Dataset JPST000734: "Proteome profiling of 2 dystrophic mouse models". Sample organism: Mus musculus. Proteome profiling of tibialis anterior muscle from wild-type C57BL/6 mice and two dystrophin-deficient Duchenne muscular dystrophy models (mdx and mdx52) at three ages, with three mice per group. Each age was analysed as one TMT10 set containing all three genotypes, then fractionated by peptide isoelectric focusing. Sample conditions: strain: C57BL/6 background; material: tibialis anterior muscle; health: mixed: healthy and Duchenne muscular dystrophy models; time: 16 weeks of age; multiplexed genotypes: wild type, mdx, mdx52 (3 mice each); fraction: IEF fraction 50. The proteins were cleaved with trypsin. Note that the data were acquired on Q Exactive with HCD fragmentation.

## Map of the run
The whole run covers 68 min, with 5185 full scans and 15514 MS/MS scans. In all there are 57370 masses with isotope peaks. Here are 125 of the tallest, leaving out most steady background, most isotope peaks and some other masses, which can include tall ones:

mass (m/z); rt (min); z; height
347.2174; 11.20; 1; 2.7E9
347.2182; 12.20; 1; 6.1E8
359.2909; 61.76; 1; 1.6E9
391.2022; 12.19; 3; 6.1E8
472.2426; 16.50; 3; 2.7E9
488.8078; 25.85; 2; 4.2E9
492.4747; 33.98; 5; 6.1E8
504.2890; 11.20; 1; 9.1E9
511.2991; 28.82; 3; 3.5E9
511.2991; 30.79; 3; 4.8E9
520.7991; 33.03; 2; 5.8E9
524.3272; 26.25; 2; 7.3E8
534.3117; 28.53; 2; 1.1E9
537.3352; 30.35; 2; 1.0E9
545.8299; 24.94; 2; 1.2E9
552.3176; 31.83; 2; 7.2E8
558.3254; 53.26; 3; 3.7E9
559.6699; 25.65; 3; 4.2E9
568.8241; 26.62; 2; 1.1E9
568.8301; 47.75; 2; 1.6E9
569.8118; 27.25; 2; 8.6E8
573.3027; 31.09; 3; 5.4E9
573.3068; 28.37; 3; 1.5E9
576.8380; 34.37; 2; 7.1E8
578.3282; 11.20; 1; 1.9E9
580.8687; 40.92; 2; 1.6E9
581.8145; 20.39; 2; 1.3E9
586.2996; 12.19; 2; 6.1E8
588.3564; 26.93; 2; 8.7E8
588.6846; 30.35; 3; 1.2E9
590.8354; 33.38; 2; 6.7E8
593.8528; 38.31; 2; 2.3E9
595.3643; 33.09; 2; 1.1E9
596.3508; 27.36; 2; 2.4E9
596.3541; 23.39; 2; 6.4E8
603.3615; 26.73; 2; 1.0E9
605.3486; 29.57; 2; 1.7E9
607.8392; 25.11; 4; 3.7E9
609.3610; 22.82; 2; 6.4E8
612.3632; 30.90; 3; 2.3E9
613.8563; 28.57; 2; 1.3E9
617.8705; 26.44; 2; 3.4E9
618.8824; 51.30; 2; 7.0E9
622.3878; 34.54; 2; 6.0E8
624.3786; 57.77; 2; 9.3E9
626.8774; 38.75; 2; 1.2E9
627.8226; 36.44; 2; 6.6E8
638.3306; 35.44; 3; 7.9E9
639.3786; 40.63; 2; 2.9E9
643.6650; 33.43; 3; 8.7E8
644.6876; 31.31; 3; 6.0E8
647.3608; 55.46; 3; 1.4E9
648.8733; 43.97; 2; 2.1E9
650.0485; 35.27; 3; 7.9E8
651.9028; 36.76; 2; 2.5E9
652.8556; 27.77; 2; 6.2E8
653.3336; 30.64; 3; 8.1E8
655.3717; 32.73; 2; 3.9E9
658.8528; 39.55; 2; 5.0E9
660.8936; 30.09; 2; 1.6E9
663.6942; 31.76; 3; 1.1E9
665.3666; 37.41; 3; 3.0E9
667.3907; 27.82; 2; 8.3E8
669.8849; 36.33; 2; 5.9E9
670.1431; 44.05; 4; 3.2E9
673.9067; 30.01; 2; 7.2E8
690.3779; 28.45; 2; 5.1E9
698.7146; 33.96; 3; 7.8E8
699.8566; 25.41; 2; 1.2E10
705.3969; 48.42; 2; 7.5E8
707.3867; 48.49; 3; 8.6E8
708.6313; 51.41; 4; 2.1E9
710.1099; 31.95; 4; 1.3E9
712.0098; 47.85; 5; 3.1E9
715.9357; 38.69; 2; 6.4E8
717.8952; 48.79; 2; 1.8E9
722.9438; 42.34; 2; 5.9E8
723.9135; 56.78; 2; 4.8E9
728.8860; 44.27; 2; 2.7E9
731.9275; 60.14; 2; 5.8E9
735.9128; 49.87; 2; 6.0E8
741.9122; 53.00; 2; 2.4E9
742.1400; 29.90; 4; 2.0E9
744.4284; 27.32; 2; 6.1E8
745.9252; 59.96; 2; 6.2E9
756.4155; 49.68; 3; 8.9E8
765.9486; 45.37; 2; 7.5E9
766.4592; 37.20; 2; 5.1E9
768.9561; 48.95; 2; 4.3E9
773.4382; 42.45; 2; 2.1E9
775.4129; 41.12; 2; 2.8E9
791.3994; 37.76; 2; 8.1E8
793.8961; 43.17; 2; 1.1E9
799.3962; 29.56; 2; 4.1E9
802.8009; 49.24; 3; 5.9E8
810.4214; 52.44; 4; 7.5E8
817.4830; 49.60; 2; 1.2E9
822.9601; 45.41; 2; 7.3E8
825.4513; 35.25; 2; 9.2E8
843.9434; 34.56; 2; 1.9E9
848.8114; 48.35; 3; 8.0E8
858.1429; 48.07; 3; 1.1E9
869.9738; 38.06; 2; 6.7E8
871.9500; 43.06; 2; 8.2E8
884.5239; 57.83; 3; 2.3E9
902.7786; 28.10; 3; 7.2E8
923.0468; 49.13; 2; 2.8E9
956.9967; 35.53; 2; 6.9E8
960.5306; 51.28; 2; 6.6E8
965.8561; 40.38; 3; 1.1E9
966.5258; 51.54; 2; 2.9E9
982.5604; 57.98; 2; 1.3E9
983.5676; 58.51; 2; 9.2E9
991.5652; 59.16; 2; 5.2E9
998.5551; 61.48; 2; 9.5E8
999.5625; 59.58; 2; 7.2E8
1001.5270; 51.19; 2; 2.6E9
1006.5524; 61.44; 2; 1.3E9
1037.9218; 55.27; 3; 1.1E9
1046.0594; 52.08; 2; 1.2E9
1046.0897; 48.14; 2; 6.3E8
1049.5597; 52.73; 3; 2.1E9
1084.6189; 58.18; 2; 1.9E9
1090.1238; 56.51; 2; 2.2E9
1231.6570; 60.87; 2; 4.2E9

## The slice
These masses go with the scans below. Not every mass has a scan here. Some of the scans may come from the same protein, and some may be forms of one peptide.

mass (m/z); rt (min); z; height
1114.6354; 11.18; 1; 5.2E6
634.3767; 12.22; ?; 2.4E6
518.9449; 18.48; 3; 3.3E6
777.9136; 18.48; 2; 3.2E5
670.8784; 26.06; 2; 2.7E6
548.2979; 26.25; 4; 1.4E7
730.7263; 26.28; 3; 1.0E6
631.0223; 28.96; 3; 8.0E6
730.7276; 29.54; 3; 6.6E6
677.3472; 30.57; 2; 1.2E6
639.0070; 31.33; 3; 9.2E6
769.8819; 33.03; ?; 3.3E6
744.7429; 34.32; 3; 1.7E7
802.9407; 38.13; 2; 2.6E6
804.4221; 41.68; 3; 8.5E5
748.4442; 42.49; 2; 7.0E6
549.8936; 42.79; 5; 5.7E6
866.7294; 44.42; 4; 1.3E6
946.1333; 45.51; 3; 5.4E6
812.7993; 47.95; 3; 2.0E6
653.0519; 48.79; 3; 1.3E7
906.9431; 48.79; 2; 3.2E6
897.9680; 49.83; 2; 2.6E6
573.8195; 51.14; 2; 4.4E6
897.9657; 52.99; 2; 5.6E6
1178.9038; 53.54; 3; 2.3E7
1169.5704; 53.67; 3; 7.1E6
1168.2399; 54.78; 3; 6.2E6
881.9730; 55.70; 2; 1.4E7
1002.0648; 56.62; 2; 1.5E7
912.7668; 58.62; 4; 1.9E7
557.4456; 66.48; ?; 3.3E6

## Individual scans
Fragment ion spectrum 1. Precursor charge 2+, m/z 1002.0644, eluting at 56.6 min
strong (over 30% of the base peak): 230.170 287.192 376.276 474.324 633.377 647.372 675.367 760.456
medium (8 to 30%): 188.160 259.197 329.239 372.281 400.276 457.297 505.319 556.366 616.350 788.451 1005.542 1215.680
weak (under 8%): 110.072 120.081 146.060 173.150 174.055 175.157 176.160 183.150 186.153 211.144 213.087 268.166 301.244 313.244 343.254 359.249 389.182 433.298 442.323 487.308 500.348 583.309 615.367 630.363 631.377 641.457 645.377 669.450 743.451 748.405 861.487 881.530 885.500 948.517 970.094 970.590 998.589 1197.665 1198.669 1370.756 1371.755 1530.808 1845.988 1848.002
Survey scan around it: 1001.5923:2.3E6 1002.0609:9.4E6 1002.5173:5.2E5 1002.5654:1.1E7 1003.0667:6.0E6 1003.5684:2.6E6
Fragment matches: 376.276 = y1 | 505.319 = y2 | 633.377 = y3 | 748.405 = y4 | 861.487 = y5 | 948.517 = y6 | 1005.542 = y7 | 1215.680 = y9 | 287.192 = b1 | 400.276 = b2 | 457.297 = b3 | 675.367 = b4 | 788.451 = b5 | 885.500 = b6 | 998.589 = b7 | 1370.756 = b11 | 359.249 = y1-NH3 | 487.308 = y2-H2O | 615.367 = y3-H2O | 616.350 = y3-NH3 | 1197.665 = y9-H2O | 259.197 = a1 | 372.281 = a2 | 647.372 = a4 | 760.456 = a5 | 970.590 = a7 | 183.150 = internal-IP-CO | 211.144 = internal-IP | 268.166 = internal-PIG | 389.182 = internal-IGW(+31.99) | 583.309 = internal-PIGSLD | 230.170 = cleaved tag | 1198.669 = y9-H2O 13C | 1371.755 = b11 13C
Peptide candidates:
1. (+229.16)-GIGW(+31.99)IPIGSLDQEK(+229.16) (prob. 90%)

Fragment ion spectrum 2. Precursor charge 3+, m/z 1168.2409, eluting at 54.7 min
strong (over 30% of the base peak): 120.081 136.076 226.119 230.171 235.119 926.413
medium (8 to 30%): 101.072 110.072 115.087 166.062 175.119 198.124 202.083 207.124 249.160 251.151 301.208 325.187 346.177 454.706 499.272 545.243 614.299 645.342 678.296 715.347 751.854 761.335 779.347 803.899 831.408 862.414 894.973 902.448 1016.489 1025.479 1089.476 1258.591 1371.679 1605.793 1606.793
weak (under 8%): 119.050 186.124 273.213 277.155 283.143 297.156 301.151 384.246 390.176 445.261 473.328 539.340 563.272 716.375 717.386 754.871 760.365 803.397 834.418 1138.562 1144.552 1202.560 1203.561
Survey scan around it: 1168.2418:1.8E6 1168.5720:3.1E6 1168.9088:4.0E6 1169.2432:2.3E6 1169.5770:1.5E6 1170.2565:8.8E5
Fragment matches: 175.119 = y1 | 831.408 = y6 | 902.448 = y7 | 1016.489 = y8 | 1144.552 = y9 | 1258.591 = y10 | 1371.679 = y11 | 754.871 = y12++ | 1605.793 = y13 | 803.397 = y13++ | 301.208 = b1 | 563.272 = b3 | 678.296 = b4 | 779.347 = b5 | 926.413 = b6 | 1089.476 = b7 | 1202.560 = b8 | 384.246 = b2-CH4SO | 499.272 = b3-CH4SO | 614.299 = b4-CH4SO | 715.347 = b5-CH4SO | 761.335 = b5-H2O | 862.414 = b6-CH4SO | 1025.479 = b7-CH4SO | 1138.562 = b8-CH4SO | 1606.793 = b13-CH4SO | 273.213 = a1 | 198.124 = internal-PQ-CO | 202.083 = internal-SN | 207.124 = internal-PH-CO | 226.119 = internal-PQ | 235.119 = internal-PH | 249.160 = internal-YL-CO | 251.151 = internal-HL | 277.155 = internal-YL | 297.156 = internal-APQ | 301.151 = internal-SNV | 325.187 = internal-PQV | 101.072 = Imm-Q | 110.072 = Imm-H | 120.081 = Imm-F | 136.076 = Imm-Y | 230.171 = cleaved tag | 803.899 = y13++ 13C | 1203.561 = b8 13C
Peptide candidates:
1. (+229.16)-AM(+15.99)DDTFYLSNVAPQVPHLNQNAWNNLER (prob. 99%)

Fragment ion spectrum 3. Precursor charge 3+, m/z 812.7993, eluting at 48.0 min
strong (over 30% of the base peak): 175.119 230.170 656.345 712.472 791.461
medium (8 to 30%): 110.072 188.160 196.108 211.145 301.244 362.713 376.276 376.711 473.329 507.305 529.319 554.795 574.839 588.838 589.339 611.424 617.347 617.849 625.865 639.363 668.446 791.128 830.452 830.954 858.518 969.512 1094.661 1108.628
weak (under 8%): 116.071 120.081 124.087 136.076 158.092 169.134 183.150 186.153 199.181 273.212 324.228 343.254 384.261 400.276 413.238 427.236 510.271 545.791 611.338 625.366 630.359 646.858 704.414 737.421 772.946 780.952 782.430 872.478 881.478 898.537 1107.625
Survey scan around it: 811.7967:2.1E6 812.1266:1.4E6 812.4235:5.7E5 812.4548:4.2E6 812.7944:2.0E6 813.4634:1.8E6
Fragment matches: 175.119 = y1 | 611.424 = y5 | 712.472 = y6 | 898.537 = y8 | 1094.661 = y10 | 858.518 = y13++ | 158.092 = y1-NH3 | 384.261 = y3-NH3 | 656.345 = b3-CH4SO | 791.128 = prec-CH4SO+++ | 324.228 = internal-PIL | 136.076 = Imm-Y | 230.170 = cleaved tag | 791.461 = prec-CH4SO+++ 13C
Peptide candidates:
1. (+229.16)-M(+15.99)K(+100.02)DK(+229.16)YTPVADTPILIR isolated at M+1 (prob. 40%)

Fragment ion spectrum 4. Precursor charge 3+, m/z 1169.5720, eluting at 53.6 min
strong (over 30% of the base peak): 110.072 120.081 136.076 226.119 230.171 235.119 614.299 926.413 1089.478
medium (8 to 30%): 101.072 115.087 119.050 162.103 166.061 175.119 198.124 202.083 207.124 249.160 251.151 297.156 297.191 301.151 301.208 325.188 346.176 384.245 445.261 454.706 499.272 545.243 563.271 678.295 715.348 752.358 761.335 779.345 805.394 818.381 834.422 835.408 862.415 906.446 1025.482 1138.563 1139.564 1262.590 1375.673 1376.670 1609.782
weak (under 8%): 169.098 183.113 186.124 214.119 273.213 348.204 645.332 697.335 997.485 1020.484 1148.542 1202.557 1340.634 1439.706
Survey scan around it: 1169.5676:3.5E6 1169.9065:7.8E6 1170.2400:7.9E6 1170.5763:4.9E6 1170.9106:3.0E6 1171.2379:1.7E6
Compared with scan 2, the neutral mass is about 3.99 Da heavier. Recurring here: that scan's b1, b3, b4, b5, b6, b7, b8 and y1. Moved by the same mass: that scan's y6 to 835.408, y7 to 906.446, y8 to 1020.484, y9 to 1148.542, y10 to 1262.590.
Fragment matches: 175.119 = y1 | 645.332 = y5 | 835.408 = y6 | 906.446 = y7 | 1020.484 = y8 | 1148.542 = y9 | 1262.590 = y10 | 1375.673 = y11 | 1609.782 = y13 | 805.394 = y13++ | 301.208 = b1 | 563.271 = b3 | 678.295 = b4 | 779.345 = b5 | 926.413 = b6 | 1089.478 = b7 | 1202.557 = b8 | 818.381 = y6-NH3 | 384.245 = b2-CH4SO | 499.272 = b3-CH4SO | 614.299 = b4-CH4SO | 715.348 = b5-CH4SO | 761.335 = b5-H2O | 862.415 = b6-CH4SO | 1025.482 = b7-CH4SO | 1138.563 = b8-CH4SO | 273.213 = a1 | 169.098 = internal-AP | 186.124 = internal-NV-CO | 198.124 = internal-PQ-CO | 202.083 = internal-SN | 207.124 = internal-PH-CO | 214.119 = internal-NV | 226.119 = internal-PQ | 235.119 = internal-PH | 251.151 = internal-HL | 297.156 = internal-APQ | 301.151 = internal-SNV | 325.188 = internal-PQV | 348.204 = internal-PHL | 101.072 = Imm-Q | 110.072 = Imm-H | 120.081 = Imm-F | 136.076 = Imm-Y | 230.171 = cleaved tag | 1139.564 = b8-CH4SO 13C | 1376.670 = y11 13C
Peptide candidates:
1. (+229.16)-AM(+15.99)DDTFYLSNVAPQVPHLNQNAW(+3.99)NNLER (prob. 90%)

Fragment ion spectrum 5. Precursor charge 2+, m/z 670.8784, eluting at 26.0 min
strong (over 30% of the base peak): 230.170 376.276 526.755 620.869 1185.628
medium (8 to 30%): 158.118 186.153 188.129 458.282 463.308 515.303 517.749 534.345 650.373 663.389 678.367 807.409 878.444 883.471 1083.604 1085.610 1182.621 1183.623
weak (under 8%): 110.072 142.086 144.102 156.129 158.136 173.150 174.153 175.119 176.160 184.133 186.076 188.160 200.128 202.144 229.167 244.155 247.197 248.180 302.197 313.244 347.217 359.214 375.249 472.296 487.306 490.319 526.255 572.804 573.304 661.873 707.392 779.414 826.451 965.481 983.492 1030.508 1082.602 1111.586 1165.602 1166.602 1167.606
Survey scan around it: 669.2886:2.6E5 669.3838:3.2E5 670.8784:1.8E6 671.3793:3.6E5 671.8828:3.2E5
Fragment matches: 376.276 = y1 | 463.308 = y2 | 534.345 = y3 | 663.389 = y4 | 826.451 = y5 | 883.471 = y6 | 458.282 = b1 | 515.303 = b2 | 678.367 = b3 | 807.409 = b4 | 878.444 = b5 | 965.481 = b6 | 487.306 = a2 | 650.373 = a3 | 779.414 = a4 | 661.873 = prec-H2O++ | 230.170 = cleaved tag
Peptide candidates:
1. (+229.16)-K(+100.02)GYEASK(+229.16) (prob. 90%)

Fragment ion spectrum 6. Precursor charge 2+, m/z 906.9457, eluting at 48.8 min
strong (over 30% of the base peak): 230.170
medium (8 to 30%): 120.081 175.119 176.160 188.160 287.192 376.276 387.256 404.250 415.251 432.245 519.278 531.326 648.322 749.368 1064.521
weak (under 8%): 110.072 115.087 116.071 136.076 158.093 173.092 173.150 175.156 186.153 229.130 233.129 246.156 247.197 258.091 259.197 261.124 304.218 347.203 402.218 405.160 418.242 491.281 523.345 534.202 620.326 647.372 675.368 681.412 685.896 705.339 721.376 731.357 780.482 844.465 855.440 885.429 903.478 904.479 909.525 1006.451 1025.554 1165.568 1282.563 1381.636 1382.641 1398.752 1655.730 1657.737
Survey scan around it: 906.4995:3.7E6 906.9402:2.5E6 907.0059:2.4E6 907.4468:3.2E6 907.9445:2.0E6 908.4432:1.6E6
Fragment matches: 175.119 = y1 | 246.156 = y2 | 347.203 = y3 | 418.242 = y4 | 531.326 = y5 | 1064.521 = y9 | 1165.568 = y10 | 1381.636 = y12 | 432.245 = b1 | 519.278 = b2 | 648.322 = b3 | 749.368 = b4 | 1006.451 = b6 | 1282.563 = b8 | 158.093 = y1-NH3 | 229.130 = y2-NH3 | 731.357 = b4-H2O | 404.250 = a1 | 491.281 = a2 | 620.326 = a3 | 721.376 = a4 | 405.160 = internal-PC(+57.02)F | 534.202 = internal-PC(+57.02)FE | 120.081 = Imm-F | 230.170 = cleaved tag | 1382.641 = y12 13C
Peptide candidates:
1. (+229.16)-W(+15.99)SETPC(+57.02)FEIATAR (prob. 90%)

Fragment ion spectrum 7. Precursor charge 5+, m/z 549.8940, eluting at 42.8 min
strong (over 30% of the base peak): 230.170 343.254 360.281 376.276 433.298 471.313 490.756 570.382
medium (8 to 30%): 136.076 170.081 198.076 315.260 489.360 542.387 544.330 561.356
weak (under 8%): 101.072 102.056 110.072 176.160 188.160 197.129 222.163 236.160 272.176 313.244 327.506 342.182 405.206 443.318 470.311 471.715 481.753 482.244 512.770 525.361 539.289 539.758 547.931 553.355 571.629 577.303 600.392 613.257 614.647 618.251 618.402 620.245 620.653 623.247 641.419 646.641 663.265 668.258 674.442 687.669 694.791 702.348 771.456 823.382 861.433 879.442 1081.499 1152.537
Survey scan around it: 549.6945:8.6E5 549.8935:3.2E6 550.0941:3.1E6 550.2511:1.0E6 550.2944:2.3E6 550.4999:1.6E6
Fragment matches: 376.276 = y1 | 433.298 = y2 | 561.356 = y3 | 674.442 = y4 | 702.348 = y14+++ | 343.254 = b1 | 471.313 = b2 | 570.382 = b3 | 641.419 = b4 | 544.330 = y3-NH3 | 771.456 = y5-NH3 | 553.355 = b3-NH3 | 315.260 = a1 | 443.318 = a2 | 542.387 = a3 | 101.072 = Imm-Q | 136.076 = Imm-Y | 230.170 = cleaved tag
Peptide candidates:
1. (+229.16)-LQVASDENYK(+229.16)DPTNLQGK(+229.16), carrying a calcium ion in place of two protons (+37.947 Da) at an undetermined site (prob. 40%)

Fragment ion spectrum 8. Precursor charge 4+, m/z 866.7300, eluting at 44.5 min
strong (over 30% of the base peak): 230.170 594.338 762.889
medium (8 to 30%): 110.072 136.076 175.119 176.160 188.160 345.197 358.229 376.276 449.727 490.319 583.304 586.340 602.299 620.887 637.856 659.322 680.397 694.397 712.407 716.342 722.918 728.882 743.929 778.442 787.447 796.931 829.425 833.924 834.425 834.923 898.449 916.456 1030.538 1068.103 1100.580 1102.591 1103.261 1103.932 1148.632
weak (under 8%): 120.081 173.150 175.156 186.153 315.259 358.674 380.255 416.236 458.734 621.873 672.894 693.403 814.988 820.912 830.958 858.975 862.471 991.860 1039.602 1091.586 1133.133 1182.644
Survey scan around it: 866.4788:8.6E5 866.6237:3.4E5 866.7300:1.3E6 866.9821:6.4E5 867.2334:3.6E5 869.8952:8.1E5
Fragment matches: 376.276 = y1 | 490.319 = y2 | 1039.602 = y12++ | 693.403 = y12+++ | 1068.103 = y13++ | 712.407 = y13+++ | 345.197 = b1 | 416.236 = b2 | 602.299 = b4 | 659.322 = b5 | 716.342 = b6 | 829.425 = b7 | 916.456 = b8 | 1100.580 = b10 | 991.860 = b23+++ | 898.449 = b8-H2O | 230.170 = cleaved tag
Peptide candidates:
1. (+229.16)-DAGEGGLSLAVEGPSK(+229.16)AEITC(+57.02)K(+229.16)DNK(+229.16) isolated at M+1 (prob. 99%)

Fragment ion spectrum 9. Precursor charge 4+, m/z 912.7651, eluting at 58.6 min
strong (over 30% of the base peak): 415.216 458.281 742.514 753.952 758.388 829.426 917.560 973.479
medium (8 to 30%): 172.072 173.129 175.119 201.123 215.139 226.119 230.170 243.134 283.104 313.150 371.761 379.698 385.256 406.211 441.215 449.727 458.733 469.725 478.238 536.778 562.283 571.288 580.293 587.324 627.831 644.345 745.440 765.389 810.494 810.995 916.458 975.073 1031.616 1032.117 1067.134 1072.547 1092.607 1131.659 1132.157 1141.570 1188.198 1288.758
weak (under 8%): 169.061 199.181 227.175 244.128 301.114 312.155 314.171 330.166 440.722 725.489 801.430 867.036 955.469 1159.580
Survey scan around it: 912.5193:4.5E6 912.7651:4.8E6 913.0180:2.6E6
Fragment matches: 175.119 = y1 | 385.256 = y3 | 742.514 = y4 | 371.761 = y4++ | 753.952 = y11++ | 810.494 = y12++ | 867.036 = y13++ | 917.560 = y14++ | 975.073 = y15++ | 1031.616 = y16++ | 1067.134 = y17++ | 1131.659 = y18++ | 1188.198 = y19++ | 458.281 = b1 | 587.324 = b2 | 644.345 = b3 | 758.388 = b4 | 379.698 = b4++ | 829.426 = b5 | 415.216 = b5++ | 916.458 = b6 | 458.733 = b6++ | 973.479 = b7 | 1072.547 = b8 | 536.778 = b8++ | 1159.580 = b9 | 580.293 = b9++ | 725.489 = y4-NH3 | 745.440 = y11-NH3++ | 406.211 = b5-H2O++ | 449.727 = b6-H2O++ | 955.469 = b7-H2O | 478.238 = b7-H2O++ | 1141.570 = b9-H2O | 571.288 = b9-H2O++ | 627.831 = b10-H2O++ | 801.430 = a5 | 172.072 = internal-GN | 173.129 = internal-SL-CO | 199.181 = internal-LL-CO | 201.123 = internal-SL | 215.139 = internal-TI | 226.119 = internal-SGV-H2O | 227.175 = internal-LL | 243.134 = internal-LE | 244.128 = internal-SGV | 283.104 = internal-EGN-H2O | 301.114 = internal-EGN | 312.155 = internal-LDT-H2O | 314.171 = internal-LEA | 330.166 = internal-LDT | 230.170 = cleaved tag | 810.995 = y12++ 13C | 1032.117 = y16++ 13C | 1132.157 = y18++ 13C
Peptide candidates:
1. (+229.16)-K(+100.02)EGNASGVSLLEALDTILPPTRPTDK(+229.16)PLR isolated at M+1 (prob. 90%)

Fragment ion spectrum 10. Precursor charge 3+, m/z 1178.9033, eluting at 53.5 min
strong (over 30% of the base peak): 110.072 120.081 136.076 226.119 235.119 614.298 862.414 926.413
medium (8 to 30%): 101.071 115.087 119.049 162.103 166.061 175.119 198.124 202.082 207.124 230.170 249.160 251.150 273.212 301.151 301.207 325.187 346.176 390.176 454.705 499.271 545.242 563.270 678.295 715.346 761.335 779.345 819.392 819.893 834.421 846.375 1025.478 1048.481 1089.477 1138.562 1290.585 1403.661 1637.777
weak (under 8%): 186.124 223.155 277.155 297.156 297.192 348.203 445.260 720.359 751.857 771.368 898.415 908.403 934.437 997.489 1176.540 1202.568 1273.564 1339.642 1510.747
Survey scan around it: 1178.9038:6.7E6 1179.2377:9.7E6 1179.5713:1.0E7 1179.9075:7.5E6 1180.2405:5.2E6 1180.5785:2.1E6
Compared with scan 2, this peptide measures about 31.99 Da heavier. Shared peaks include that scan's b1, b3, b4, b5, b6, b7, b8 and y1. Shifted by that mass: that scan's y7 to 934.437, y8 to 1048.481, y9 to 1176.540, y10 to 1290.585, y13 to 1637.777.
Fragment matches: 175.119 = y1 | 934.437 = y7 | 1048.481 = y8 | 1176.540 = y9 | 1290.585 = y10 | 1637.777 = y13 | 819.392 = y13++ | 301.207 = b1 | 563.270 = b3 | 678.295 = b4 | 779.345 = b5 | 926.413 = b6 | 1089.477 = b7 | 1202.568 = b8 | 846.375 = y6-NH3 | 1273.564 = y10-NH3 | 499.271 = b3-CH4SO | 614.298 = b4-CH4SO | 715.346 = b5-CH4SO | 761.335 = b5-H2O | 862.414 = b6-CH4SO | 908.403 = b6-H2O | 1025.478 = b7-CH4SO | 1138.562 = b8-CH4SO | 1339.642 = b10-CH4SO | 273.212 = a1 | 898.415 = a6 | 198.124 = internal-PQ-CO | 202.082 = internal-SN | 207.124 = internal-PH-CO | 223.155 = internal-HL-CO | 226.119 = internal-PQ | 235.119 = internal-PH | 249.160 = internal-YL-CO | 251.150 = internal-HL | 277.155 = internal-YL | 297.156 = internal-APQ | 301.151 = internal-SNV | 325.187 = internal-PQV | 348.203 = internal-PHL | 101.071 = Imm-Q | 110.072 = Imm-H | 120.081 = Imm-F | 136.076 = Imm-Y | 230.170 = cleaved tag | 819.893 = y13++ 13C
Peptide candidates:
1. (+229.16)-AM(+15.99)DDTFYLSNVAPQVPHLNQNAW(+31.99)NNLER (prob. 85%)

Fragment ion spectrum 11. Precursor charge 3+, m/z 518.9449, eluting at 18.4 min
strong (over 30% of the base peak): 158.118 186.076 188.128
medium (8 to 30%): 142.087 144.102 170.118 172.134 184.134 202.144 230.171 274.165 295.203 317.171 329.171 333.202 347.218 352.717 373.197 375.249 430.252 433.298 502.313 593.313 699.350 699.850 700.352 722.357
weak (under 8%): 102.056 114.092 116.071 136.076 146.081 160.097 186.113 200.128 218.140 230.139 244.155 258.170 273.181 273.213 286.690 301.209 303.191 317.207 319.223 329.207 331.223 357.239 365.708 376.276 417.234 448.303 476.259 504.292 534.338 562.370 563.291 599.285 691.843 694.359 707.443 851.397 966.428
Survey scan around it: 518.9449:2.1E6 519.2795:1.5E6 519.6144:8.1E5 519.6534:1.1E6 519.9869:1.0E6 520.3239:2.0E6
Fragment matches: 376.276 = y1 | 433.298 = y2 | 295.203 = y3++ | 352.717 = y4++ | 417.234 = y5++ | 563.291 = y7++ | 301.209 = b1 | 430.252 = b2 | 593.313 = b3 | 722.357 = b4 | 851.397 = b5 | 966.428 = b6 | 286.690 = y3-NH3++ | 273.213 = a1 | 694.359 = a4 | 102.056 = Imm-E | 136.076 = Imm-Y | 230.171 = cleaved tag
Peptide candidates:
1. (+229.16)-AEYEEDRGK(+229.16) (prob. 99%)

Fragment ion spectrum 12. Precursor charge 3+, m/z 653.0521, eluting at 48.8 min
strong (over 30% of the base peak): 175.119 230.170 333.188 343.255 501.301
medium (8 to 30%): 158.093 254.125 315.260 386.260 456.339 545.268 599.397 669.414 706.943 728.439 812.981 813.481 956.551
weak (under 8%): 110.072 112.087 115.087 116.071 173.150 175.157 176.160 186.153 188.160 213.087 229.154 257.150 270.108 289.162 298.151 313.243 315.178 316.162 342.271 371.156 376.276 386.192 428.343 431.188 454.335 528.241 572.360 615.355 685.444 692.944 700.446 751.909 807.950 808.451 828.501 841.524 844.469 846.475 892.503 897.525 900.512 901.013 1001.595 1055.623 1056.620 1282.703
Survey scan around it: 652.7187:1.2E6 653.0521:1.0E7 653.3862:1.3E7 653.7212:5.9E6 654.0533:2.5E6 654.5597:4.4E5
Fragment matches: 175.119 = y1 | 333.188 = y3 | 545.268 = y5 | 1001.595 = y7 | 501.301 = y7++ | 615.355 = y9++ | 807.950 = y12++ | 343.255 = b1 | 456.339 = b2 | 599.397 = b3 | 728.439 = b4 | 841.524 = b5 | 956.551 = b6 | 1055.623 = b7 | 706.943 = b8++ | 812.981 = b10++ | 158.093 = y1-NH3 | 315.178 = y3-H2O | 316.162 = y3-NH3 | 431.188 = y4-NH3 | 528.241 = y5-NH3 | 315.260 = a1 | 428.343 = a2 | 700.446 = a4 | 213.087 = internal-PD | 229.154 = internal-IE(+14.02)-CO | 257.150 = internal-IE(+14.02) | 270.108 = internal-PDG | 371.156 = internal-PDGT | 386.192 = internal-IE(+14.02)E | 572.360 = internal-DVK(+229.16) | 669.414 = internal-DVK(+229.16)P | 685.444 = internal-LDVK(+229.16) | 112.087 = Imm-R-NH3 | 230.170 = cleaved tag | 813.481 = b10++ 13C | 1056.620 = b7 13C
Peptide candidates:
1. (+229.16)-IIE(+14.02)ELDVK(+229.16)PDGTR (prob. 90%)

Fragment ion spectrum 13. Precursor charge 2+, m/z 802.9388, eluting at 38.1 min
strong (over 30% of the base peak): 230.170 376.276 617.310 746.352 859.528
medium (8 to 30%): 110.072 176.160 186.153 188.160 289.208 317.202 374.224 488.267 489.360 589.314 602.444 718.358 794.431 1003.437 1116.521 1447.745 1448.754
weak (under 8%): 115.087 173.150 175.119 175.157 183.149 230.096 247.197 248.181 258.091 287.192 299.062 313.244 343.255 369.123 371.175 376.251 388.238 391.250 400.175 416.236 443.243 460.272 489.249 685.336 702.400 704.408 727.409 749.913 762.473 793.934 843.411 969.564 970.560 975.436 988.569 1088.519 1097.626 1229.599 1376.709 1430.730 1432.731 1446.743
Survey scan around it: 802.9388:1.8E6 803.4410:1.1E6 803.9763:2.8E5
Fragment matches: 376.276 = y1 | 489.360 = y2 | 602.444 = y3 | 762.473 = y4 | 859.528 = y5 | 988.569 = y6 | 317.202 = b1 | 374.224 = b2 | 488.267 = b3 | 617.310 = b4 | 746.352 = b5 | 843.411 = b6 | 1003.437 = b7 | 1116.521 = b8 | 1229.599 = b9 | 970.560 = y6-H2O | 289.208 = a1 | 460.272 = a3 | 589.314 = a4 | 718.358 = a5 | 975.436 = a7 | 1088.519 = a8 | 793.934 = prec-H2O++ | 794.431 = prec-NH3++ | 230.096 = internal-PC(+57.02)-CO | 258.091 = internal-PC(+57.02) | 371.175 = internal-PC(+57.02)L | 230.170 = cleaved tag
Peptide candidates:
1. (+229.16)-SGNEEPC(+57.02)LLK(+229.16) (prob. 99%)

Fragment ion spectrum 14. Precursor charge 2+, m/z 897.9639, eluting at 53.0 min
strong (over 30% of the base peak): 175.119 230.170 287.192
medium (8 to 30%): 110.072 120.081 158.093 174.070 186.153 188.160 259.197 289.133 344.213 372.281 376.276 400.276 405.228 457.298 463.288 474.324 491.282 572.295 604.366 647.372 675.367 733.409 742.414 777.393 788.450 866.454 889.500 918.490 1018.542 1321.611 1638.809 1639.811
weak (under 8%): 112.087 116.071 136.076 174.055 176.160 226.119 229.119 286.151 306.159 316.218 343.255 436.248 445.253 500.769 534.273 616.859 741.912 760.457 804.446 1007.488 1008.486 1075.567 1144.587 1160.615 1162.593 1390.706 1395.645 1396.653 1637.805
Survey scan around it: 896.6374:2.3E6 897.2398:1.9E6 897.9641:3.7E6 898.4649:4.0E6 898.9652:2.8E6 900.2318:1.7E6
Fragment matches: 175.119 = y1 | 306.159 = y2 | 405.228 = y3 | 534.273 = y4 | 777.393 = y7 | 1007.488 = y9 | 287.192 = b1 | 400.276 = b2 | 457.298 = b3 | 675.367 = b4 | 788.450 = b5 | 889.500 = b6 | 1018.542 = b7 | 1075.567 = b8 | 1162.593 = b9 | 1390.706 = b11 | 158.093 = y1-NH3 | 289.133 = y2-NH3 | 1321.611 = y11-NH3 | 1144.587 = b9-H2O | 259.197 = a1 | 372.281 = a2 | 647.372 = a4 | 760.457 = a5 | 229.119 = internal-VE | 112.087 = Imm-R-NH3 | 230.170 = cleaved tag | 1008.486 = y9 13C
Peptide candidates:
1. (+229.16)-GIGW(+31.99)LTEGSVEVMR (prob. 90%)

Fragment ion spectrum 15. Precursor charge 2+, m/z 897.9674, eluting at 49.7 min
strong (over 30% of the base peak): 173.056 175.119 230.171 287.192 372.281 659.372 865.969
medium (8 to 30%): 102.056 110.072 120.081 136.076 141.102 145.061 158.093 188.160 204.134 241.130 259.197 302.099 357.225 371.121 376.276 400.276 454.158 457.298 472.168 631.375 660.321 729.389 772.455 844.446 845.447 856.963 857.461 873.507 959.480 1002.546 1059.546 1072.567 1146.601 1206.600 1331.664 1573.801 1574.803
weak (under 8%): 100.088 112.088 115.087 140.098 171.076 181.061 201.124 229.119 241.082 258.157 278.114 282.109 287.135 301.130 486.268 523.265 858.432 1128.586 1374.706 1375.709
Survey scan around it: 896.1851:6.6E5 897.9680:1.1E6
The same precursor as scan 14, but 3 min earlier. A modification may sit on another residue here, which would move the fragments between the two sites. Shared peaks include that scan's b1, b2, b3 and y1.
Fragment matches: 175.119 = y1 | 287.192 = b1 | 400.276 = b2 | 457.298 = b3 | 659.372 = b4 | 772.455 = b5 | 873.507 = b6 | 1002.546 = b7 | 1146.601 = b9 | 1374.706 = b11 | 158.093 = y1-NH3 | 258.157 = y2-CH4SO | 357.225 = y3-CH4SO | 486.268 = y4-CH4SO | 729.389 = y7-CH4SO | 858.432 = y8-CH4SO | 959.480 = y9-CH4SO | 1072.567 = y10-CH4SO | 1331.664 = y12-CH4SO | 1128.586 = b9-H2O | 259.197 = a1 | 372.281 = a2 | 631.375 = a4 | 865.969 = prec-CH4SO++ | 102.056 = Imm-E | 112.088 = Imm-R-NH3 | 230.171 = cleaved tag | 1375.709 = b11 13C
Peptide candidates:
1. (+229.16)-GIGW(+15.99)LTEGSVEVM(+15.99)R (prob. 90%)

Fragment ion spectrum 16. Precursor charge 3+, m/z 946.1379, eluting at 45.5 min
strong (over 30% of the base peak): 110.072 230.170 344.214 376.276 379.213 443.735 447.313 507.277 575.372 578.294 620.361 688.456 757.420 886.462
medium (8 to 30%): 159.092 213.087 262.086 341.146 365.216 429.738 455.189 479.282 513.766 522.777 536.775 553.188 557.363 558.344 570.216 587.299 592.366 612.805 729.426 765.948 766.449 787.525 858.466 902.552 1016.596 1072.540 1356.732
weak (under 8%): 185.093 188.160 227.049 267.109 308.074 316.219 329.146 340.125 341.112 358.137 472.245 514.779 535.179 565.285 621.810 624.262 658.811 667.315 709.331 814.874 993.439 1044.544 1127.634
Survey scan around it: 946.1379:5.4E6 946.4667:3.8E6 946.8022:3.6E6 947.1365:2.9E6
Fragment matches: 376.276 = y1 | 447.313 = y2 | 575.372 = y3 | 688.456 = y4 | 787.525 = y5 | 902.552 = y6 | 1016.596 = y7 | 1356.732 = y10 | 344.214 = b1 | 507.277 = b2 | 620.361 = b3 | 757.420 = b4 | 379.213 = b4++ | 886.462 = b5 | 443.735 = b5++ | 1072.540 = b6 | 536.775 = b6++ | 587.299 = b7++ | 667.315 = b8++ | 557.363 = y3-H2O | 558.344 = y3-NH3 | 1127.634 = y8-NH3 | 578.294 = b7-H2O++ | 316.219 = a1 | 479.282 = a2 | 592.366 = a3 | 729.426 = a4 | 858.466 = a5 | 1044.544 = a6 | 185.093 = internal-PD-CO | 213.087 = internal-PD | 262.086 = internal-TC(+57.02) | 267.109 = internal-HE | 308.074 = internal-C(+57.02)M(+15.99) | 329.146 = internal-NDV | 341.146 = internal-PDQ | 358.137 = internal-DQN | 455.189 = internal-PDQN | 570.216 = internal-PDQND | 110.072 = Imm-H | 159.092 = Imm-W | 230.170 = cleaved tag
Peptide candidates:
1. (+229.16)-NYLHEWTC(+57.02)M(+15.99)PDQNDVIQAK(+229.16) (prob. 99%)

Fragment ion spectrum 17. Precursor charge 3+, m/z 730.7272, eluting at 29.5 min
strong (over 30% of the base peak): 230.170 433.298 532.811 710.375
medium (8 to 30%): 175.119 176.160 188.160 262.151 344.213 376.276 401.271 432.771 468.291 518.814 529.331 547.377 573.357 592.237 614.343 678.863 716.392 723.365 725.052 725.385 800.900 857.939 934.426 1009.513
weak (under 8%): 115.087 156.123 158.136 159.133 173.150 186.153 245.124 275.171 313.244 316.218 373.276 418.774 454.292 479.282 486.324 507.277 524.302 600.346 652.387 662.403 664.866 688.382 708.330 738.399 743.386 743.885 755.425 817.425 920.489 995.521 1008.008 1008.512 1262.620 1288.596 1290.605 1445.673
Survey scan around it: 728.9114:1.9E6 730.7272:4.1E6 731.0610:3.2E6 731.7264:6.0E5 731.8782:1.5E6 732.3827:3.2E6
Fragment matches: 376.276 = y1 | 433.298 = y2 | 344.213 = b1 | 507.277 = b2 | 432.771 = b3++ | 468.291 = b4++ | 532.811 = b5++ | 614.343 = b6++ | 678.863 = b7++ | 743.386 = b8++ | 800.900 = b9++ | 524.302 = b5-NH3++ | 316.218 = a1 | 479.282 = a2 | 230.170 = cleaved tag | 743.885 = b8++ 13C
Peptide candidates:
1. (+229.16)-NYK(+229.16)AEYEEDRGK(+229.16) isolated at M+1 (prob. 90%)

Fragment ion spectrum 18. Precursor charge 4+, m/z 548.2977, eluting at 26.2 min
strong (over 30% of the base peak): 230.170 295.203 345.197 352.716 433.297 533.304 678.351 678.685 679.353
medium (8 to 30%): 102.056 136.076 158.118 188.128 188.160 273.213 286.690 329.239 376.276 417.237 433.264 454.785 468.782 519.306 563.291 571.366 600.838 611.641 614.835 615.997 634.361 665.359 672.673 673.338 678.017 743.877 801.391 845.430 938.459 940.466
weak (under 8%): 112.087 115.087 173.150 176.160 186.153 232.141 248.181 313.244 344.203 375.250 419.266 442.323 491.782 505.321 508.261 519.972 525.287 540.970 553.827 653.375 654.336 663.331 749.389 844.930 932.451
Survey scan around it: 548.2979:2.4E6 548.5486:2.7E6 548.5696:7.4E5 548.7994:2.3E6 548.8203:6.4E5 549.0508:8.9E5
Relative to scan 11, the neutral mass is about 635.35 Da heavier. The peaks in common include that scan's y1, y2, y3++, y4++, y5++ and y7++.
Fragment matches: 376.276 = y1 | 433.297 = y2 | 295.203 = y3++ | 352.716 = y4++ | 417.237 = y5++ | 563.291 = y7++ | 663.331 = y9++ | 615.997 = y11+++ | 345.197 = b1 | 508.261 = b2 | 433.264 = b3++ | 468.782 = b4++ | 533.304 = b5++ | 614.835 = b6++ | 679.353 = b7++ | 743.877 = b8++ | 801.391 = b9++ | 286.690 = y3-NH3++ | 344.203 = y4-NH3++ | 102.056 = Imm-E | 112.087 = Imm-R-NH3 | 136.076 = Imm-Y | 230.170 = cleaved tag
Peptide candidates:
1. (+229.16)-N(+0.98)YK(+229.16)AEYEEDRGK(+229.16) (prob. 99%)

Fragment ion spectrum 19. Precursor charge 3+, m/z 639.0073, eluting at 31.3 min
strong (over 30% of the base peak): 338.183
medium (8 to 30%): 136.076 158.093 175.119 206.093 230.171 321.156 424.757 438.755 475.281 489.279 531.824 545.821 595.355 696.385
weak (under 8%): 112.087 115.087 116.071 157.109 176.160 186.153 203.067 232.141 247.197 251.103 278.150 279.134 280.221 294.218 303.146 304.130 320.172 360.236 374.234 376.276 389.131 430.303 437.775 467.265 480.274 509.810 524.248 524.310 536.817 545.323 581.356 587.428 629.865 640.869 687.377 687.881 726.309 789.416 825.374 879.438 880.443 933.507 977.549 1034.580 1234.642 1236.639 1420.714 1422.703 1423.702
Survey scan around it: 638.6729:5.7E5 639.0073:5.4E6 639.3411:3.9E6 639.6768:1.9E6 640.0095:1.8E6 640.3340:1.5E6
Fragment matches: 175.119 = y1 | 338.183 = y2 | 524.248 = y4 | 726.309 = y6 | 825.374 = y7 | 587.428 = b1 | 294.218 = b1++ | 374.234 = b2++ | 438.755 = b3++ | 977.549 = b4 | 489.279 = b4++ | 545.821 = b5++ | 595.355 = b6++ | 696.385 = b8++ | 789.416 = b10++ | 157.109 = y1-H2O | 158.093 = y1-NH3 | 320.172 = y2-H2O | 321.156 = y2-NH3 | 480.274 = b4-H2O++ | 536.817 = b5-H2O++ | 629.865 = b7-H2O++ | 687.377 = b8-H2O++ | 203.067 = internal-SD | 389.131 = internal-SDAD | 112.087 = Imm-R-NH3 | 136.076 = Imm-Y | 230.171 = cleaved tag | 687.881 = b8-H2O++ 13C
Peptide candidates:
1. (+229.16)-K(+229.16)C(+57.02)Q(+0.98)TLVSDADYR (prob. 99%)

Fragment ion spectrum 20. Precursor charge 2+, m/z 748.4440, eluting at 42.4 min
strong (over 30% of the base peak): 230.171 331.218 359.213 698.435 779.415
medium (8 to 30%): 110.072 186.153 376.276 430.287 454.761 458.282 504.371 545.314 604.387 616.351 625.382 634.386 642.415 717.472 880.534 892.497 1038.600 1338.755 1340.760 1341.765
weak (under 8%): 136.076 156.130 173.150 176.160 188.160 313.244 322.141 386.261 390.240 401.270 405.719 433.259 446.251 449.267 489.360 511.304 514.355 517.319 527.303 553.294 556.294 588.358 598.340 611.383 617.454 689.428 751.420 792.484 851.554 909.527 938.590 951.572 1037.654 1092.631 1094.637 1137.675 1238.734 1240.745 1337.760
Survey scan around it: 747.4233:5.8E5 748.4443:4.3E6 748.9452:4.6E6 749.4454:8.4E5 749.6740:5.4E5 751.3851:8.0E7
Fragment matches: 376.276 = y1 | 604.387 = y2 | 717.472 = y3 | 880.534 = y4 | 951.572 = y5 | 1038.600 = y6 | 1137.675 = y7 | 359.213 = b1 | 458.282 = b2 | 545.314 = b3 | 616.351 = b4 | 779.415 = b5 | 892.497 = b6 | 527.303 = b3-H2O | 598.340 = b4-H2O | 331.218 = a1 | 430.287 = a2 | 517.319 = a3 | 588.358 = a4 | 751.420 = a5 | 322.141 = internal-SAY | 136.076 = Imm-Y | 230.171 = cleaved tag
Peptide candidates:
1. (+229.16)-EVSAYIK(+100.02)K(+229.16) (prob. 90%)

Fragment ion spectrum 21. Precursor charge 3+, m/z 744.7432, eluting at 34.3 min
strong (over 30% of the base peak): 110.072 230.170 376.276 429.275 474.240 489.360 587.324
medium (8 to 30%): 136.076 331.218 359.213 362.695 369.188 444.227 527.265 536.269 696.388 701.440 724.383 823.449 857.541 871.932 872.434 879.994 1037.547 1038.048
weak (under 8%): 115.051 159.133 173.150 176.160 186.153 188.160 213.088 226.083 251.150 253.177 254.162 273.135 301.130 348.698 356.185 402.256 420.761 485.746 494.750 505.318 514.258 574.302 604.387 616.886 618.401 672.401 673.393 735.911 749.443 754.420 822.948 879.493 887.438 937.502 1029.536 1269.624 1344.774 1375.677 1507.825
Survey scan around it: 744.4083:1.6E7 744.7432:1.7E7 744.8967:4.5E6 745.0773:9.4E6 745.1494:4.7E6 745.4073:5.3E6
Fragment matches: 376.276 = y1 | 489.360 = y2 | 604.387 = y3 | 701.440 = y4 | 857.541 = y5 | 429.275 = y5++ | 1344.774 = y10 | 1507.825 = y11 | 754.420 = y11++ | 822.948 = y12++ | 879.493 = y13++ | 359.213 = b1 | 474.240 = b2 | 587.324 = b3 | 724.383 = b4 | 362.695 = b4++ | 444.227 = b5++ | 494.750 = b6++ | 871.932 = b13++ | 420.761 = y5-NH3++ | 485.746 = b6-H2O++ | 536.269 = b7-H2O++ | 331.218 = a1 | 696.388 = a4 | 213.088 = internal-PD | 251.150 = internal-LH | 254.162 = internal-RP | 273.135 = internal-HY-CO | 301.130 = internal-HY | 369.188 = internal-DRP | 110.072 = Imm-H | 136.076 = Imm-Y | 230.170 = cleaved tag | 823.449 = y12++ 13C | 872.434 = b13++ 13C | 879.994 = y13++ 13C
Peptide candidates:
1. (+229.16)-EN(+0.98)LHYTTVADRPDIK(+229.16) isolated at M+1 (prob. 90%)

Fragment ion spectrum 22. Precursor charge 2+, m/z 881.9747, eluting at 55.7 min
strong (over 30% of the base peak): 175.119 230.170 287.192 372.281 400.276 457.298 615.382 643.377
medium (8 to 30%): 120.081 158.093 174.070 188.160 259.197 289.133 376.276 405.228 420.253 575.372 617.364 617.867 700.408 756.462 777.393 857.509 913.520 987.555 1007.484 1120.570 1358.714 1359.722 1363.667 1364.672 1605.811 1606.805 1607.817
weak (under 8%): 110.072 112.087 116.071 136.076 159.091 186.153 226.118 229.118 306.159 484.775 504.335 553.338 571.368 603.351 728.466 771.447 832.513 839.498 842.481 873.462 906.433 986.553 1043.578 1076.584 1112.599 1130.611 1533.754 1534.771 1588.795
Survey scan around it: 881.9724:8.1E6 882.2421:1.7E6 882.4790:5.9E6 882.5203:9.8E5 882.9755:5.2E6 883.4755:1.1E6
Relative to scan 14, this peptide measures about 31.98 Da lighter. The peaks in common include that scan's b1, b2, b3, y1, y2, y3, y7 and y9. Shifted by that mass: scan 14's b4 to 643.377, b5 to 756.462, b6 to 857.509, b7 to 986.553, b8 to 1043.578.
Fragment matches: 175.119 = y1 | 306.159 = y2 | 405.228 = y3 | 777.393 = y7 | 906.433 = y8 | 1007.484 = y9 | 1120.570 = y10 | 1363.667 = y12 | 287.192 = b1 | 400.276 = b2 | 457.298 = b3 | 643.377 = b4 | 756.462 = b5 | 857.509 = b6 | 986.553 = b7 | 1043.578 = b8 | 1130.611 = b9 | 1358.714 = b11 | 158.093 = y1-NH3 | 289.133 = y2-NH3 | 839.498 = b6-H2O | 1112.599 = b9-H2O | 259.197 = a1 | 372.281 = a2 | 615.382 = a4 | 728.466 = a5 | 873.462 = prec-NH3++ | 229.118 = internal-VE | 112.087 = Imm-R-NH3 | 159.091 = Imm-W | 230.170 = cleaved tag | 987.555 = b7 13C | 1359.722 = b11 13C | 1364.672 = y12 13C
Peptide candidates:
1. (+229.16)-GIGWLTEGSVEVMR (prob. 99%)

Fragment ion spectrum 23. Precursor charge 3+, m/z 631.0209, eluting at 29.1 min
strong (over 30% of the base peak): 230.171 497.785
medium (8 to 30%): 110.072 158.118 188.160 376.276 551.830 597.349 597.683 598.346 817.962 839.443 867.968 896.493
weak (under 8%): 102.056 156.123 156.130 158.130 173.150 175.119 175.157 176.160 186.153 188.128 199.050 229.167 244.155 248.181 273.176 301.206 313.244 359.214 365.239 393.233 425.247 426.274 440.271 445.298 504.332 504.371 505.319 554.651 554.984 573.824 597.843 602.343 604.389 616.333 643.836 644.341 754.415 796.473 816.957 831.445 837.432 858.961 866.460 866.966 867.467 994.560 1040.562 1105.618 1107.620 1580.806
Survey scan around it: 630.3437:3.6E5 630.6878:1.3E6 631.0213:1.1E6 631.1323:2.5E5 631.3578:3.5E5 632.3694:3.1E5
Fragment matches: 376.276 = y1 | 604.389 = y2 | 896.493 = y4 | 393.233 = b1 | 440.271 = b3++ | 994.560 = b4 | 497.785 = b4++ | 643.836 = b6++ | 365.239 = a1 | 102.056 = Imm-E | 230.171 = cleaved tag | 644.341 = b6++ 13C
Peptide candidates:
1. (+229.16)-YK(+229.16)EDYEK(+100.02)K(+229.16) isolated at M+1 (prob. 90%)

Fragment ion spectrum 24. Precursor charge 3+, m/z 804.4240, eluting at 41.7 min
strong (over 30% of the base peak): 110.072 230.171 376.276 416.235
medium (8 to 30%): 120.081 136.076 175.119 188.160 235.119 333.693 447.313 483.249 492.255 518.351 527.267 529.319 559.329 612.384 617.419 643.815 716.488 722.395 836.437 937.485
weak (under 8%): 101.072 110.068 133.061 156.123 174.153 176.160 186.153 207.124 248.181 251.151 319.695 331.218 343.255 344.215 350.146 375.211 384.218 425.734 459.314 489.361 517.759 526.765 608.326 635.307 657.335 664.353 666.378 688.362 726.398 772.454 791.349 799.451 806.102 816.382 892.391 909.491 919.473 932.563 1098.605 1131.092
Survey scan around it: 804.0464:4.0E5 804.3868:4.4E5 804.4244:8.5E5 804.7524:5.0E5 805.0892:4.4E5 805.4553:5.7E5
Fragment matches: 376.276 = y1 | 447.313 = y2 | 518.351 = y3 | 617.419 = y4 | 716.488 = y5 | 331.218 = b1 | 559.329 = b2 | 722.395 = b3 | 836.437 = b4 | 937.485 = b5 | 643.815 = b8++ | 919.473 = b5-H2O | 635.307 = b8-NH3++ | 909.491 = a5 | 350.146 = internal-PHD | 110.072 = Imm-H | 120.081 = Imm-F | 136.076 = Imm-Y | 230.171 = cleaved tag
Peptide candidates:
1. (+229.16)-TK(+100.02)YNTPHDM(+15.99)FDVVAAK(+229.16) (prob. 90%)

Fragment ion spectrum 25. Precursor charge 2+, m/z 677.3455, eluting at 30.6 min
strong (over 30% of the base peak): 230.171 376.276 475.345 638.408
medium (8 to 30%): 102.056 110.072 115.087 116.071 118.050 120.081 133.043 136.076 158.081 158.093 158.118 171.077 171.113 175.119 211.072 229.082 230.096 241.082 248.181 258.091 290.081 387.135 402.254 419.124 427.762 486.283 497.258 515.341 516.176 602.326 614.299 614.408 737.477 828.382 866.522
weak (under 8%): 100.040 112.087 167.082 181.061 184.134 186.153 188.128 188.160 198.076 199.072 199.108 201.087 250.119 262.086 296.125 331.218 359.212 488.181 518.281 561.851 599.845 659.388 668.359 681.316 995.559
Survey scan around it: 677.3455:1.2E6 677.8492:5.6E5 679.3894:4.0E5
Fragment matches: 376.276 = y1 | 475.345 = y2 | 638.408 = y3 | 737.477 = y4 | 866.522 = y5 | 995.559 = y6 | 199.108 = b2 | 488.181 = b4 | 171.113 = a2 | 387.135 = internal-PC(+57.02)E | 419.124 = internal-C(+57.02)EE | 516.176 = internal-PC(+57.02)EE | 102.056 = Imm-E | 133.043 = Imm-C(cam) | 136.076 = Imm-Y | 230.171 = cleaved tag
Peptide candidates:
1. TPC(+57.02)EEVYVK(+229.16) (prob. 90%)

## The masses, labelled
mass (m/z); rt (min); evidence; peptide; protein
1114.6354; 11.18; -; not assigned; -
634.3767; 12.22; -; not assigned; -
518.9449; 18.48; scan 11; (+229.16)-AEYEEDRGK(+229.16); Neb
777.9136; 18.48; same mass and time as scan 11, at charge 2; (+229.16)-AEYEEDRGK(+229.16); Neb
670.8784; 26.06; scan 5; (+229.16)-K(+100.02)GYEASK(+229.16); Neb
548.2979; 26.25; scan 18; (+229.16)-N(+0.98)YK(+229.16)AEYEEDRGK(+229.16); Neb
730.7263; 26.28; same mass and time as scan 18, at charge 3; (+229.16)-N(+0.98)YK(+229.16)AEYEEDRGK(+229.16); Neb
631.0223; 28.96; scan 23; (+229.16)-YK(+229.16)EDYEK(+100.02)K(+229.16) isolated at M+1; Neb
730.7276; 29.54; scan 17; (+229.16)-NYK(+229.16)AEYEEDRGK(+229.16) isolated at M+1; Neb
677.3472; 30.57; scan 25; TPC(+57.02)EEVYVK(+229.16); Flnc
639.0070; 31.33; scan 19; (+229.16)-K(+229.16)C(+57.02)Q(+0.98)TLVSDADYR; Neb
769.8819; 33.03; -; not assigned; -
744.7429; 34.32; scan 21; (+229.16)-EN(+0.98)LHYTTVADRPDIK(+229.16) isolated at M+1; Neb
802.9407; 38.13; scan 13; (+229.16)-SGNEEPC(+57.02)LLK(+229.16); Flnc
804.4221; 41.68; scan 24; (+229.16)-TK(+100.02)YNTPHDM(+15.99)FDVVAAK(+229.16); Neb
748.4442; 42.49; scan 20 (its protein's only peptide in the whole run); (+229.16)-EVSAYIK(+100.02)K(+229.16); Eef1a2 (rests on one peptide)
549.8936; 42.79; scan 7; (+229.16)-LQVASDENYK(+229.16)DPTNLQGK(+229.16) and a calcium ion in place of two protons (+37.947 Da), position not fixed by the fragments (only a guess); Sptan1, if the peptide is right
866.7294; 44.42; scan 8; (+229.16)-DAGEGGLSLAVEGPSK(+229.16)AEITC(+57.02)K(+229.16)DNK(+229.16) isolated at M+1; Flnc
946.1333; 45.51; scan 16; (+229.16)-NYLHEWTC(+57.02)M(+15.99)PDQNDVIQAK(+229.16); Neb
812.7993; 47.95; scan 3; (+229.16)-M(+15.99)K(+100.02)DK(+229.16)YTPVADTPILIR isolated at M+1 (only a guess); Neb, if the peptide is right
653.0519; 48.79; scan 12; (+229.16)-IIE(+14.02)ELDVK(+229.16)PDGTR; Col6a3
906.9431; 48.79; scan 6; (+229.16)-W(+15.99)SETPC(+57.02)FEIATAR; Neb
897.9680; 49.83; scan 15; (+229.16)-GIGW(+15.99)LTEGSVEVM(+15.99)R; Neb
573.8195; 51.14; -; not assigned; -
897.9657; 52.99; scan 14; (+229.16)-GIGW(+31.99)LTEGSVEVMR; Neb
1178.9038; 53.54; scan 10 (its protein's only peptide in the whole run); (+229.16)-AM(+15.99)DDTFYLSNVAPQVPHLNQNAW(+31.99)NNLER; Endog (rests on one peptide)
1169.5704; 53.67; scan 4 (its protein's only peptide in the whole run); (+229.16)-AM(+15.99)DDTFYLSNVAPQVPHLNQNAW(+3.99)NNLER; Endog (rests on one peptide)
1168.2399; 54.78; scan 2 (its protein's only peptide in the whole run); (+229.16)-AM(+15.99)DDTFYLSNVAPQVPHLNQNAWNNLER; Endog (rests on one peptide)
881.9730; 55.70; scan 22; (+229.16)-GIGWLTEGSVEVMR; Neb
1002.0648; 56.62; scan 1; (+229.16)-GIGW(+31.99)IPIGSLDQEK(+229.16); Neb
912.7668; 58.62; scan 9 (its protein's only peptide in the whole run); (+229.16)-K(+100.02)EGNASGVSLLEALDTILPPTRPTDK(+229.16)PLR isolated at M+1; Eef1a2 (rests on one peptide)
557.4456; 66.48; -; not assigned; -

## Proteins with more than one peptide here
- Scans 1, 5, 6, 11, 14, 15, 16, 17, 18, 19, 21, 22, 23 and 24: 11 peptides of Nebulin (Neb, A0A571BF58). These scans cover residues 272-279, 284-296, 452-463, 1130-1145, 1197-1210, 1611-1617, 2609-2620, 4360-4373, 4807-4825 and 6491-6505 of its 7523 residues. Scan 3 may belong here too.
- Scans 8, 13 and 25: 3 peptides of Filamin-C (Flnc, Q8VHX6). These scans cover residues 1887-1911, 1986-1995 and 2678-2686 of its 2726 residues.
- Scans 9 and 20: 2 peptides of Elongation factor 1-alpha 2 (Eef1a2, P62631). These scans cover residues 173-180 and 219-247 of its 463 residues.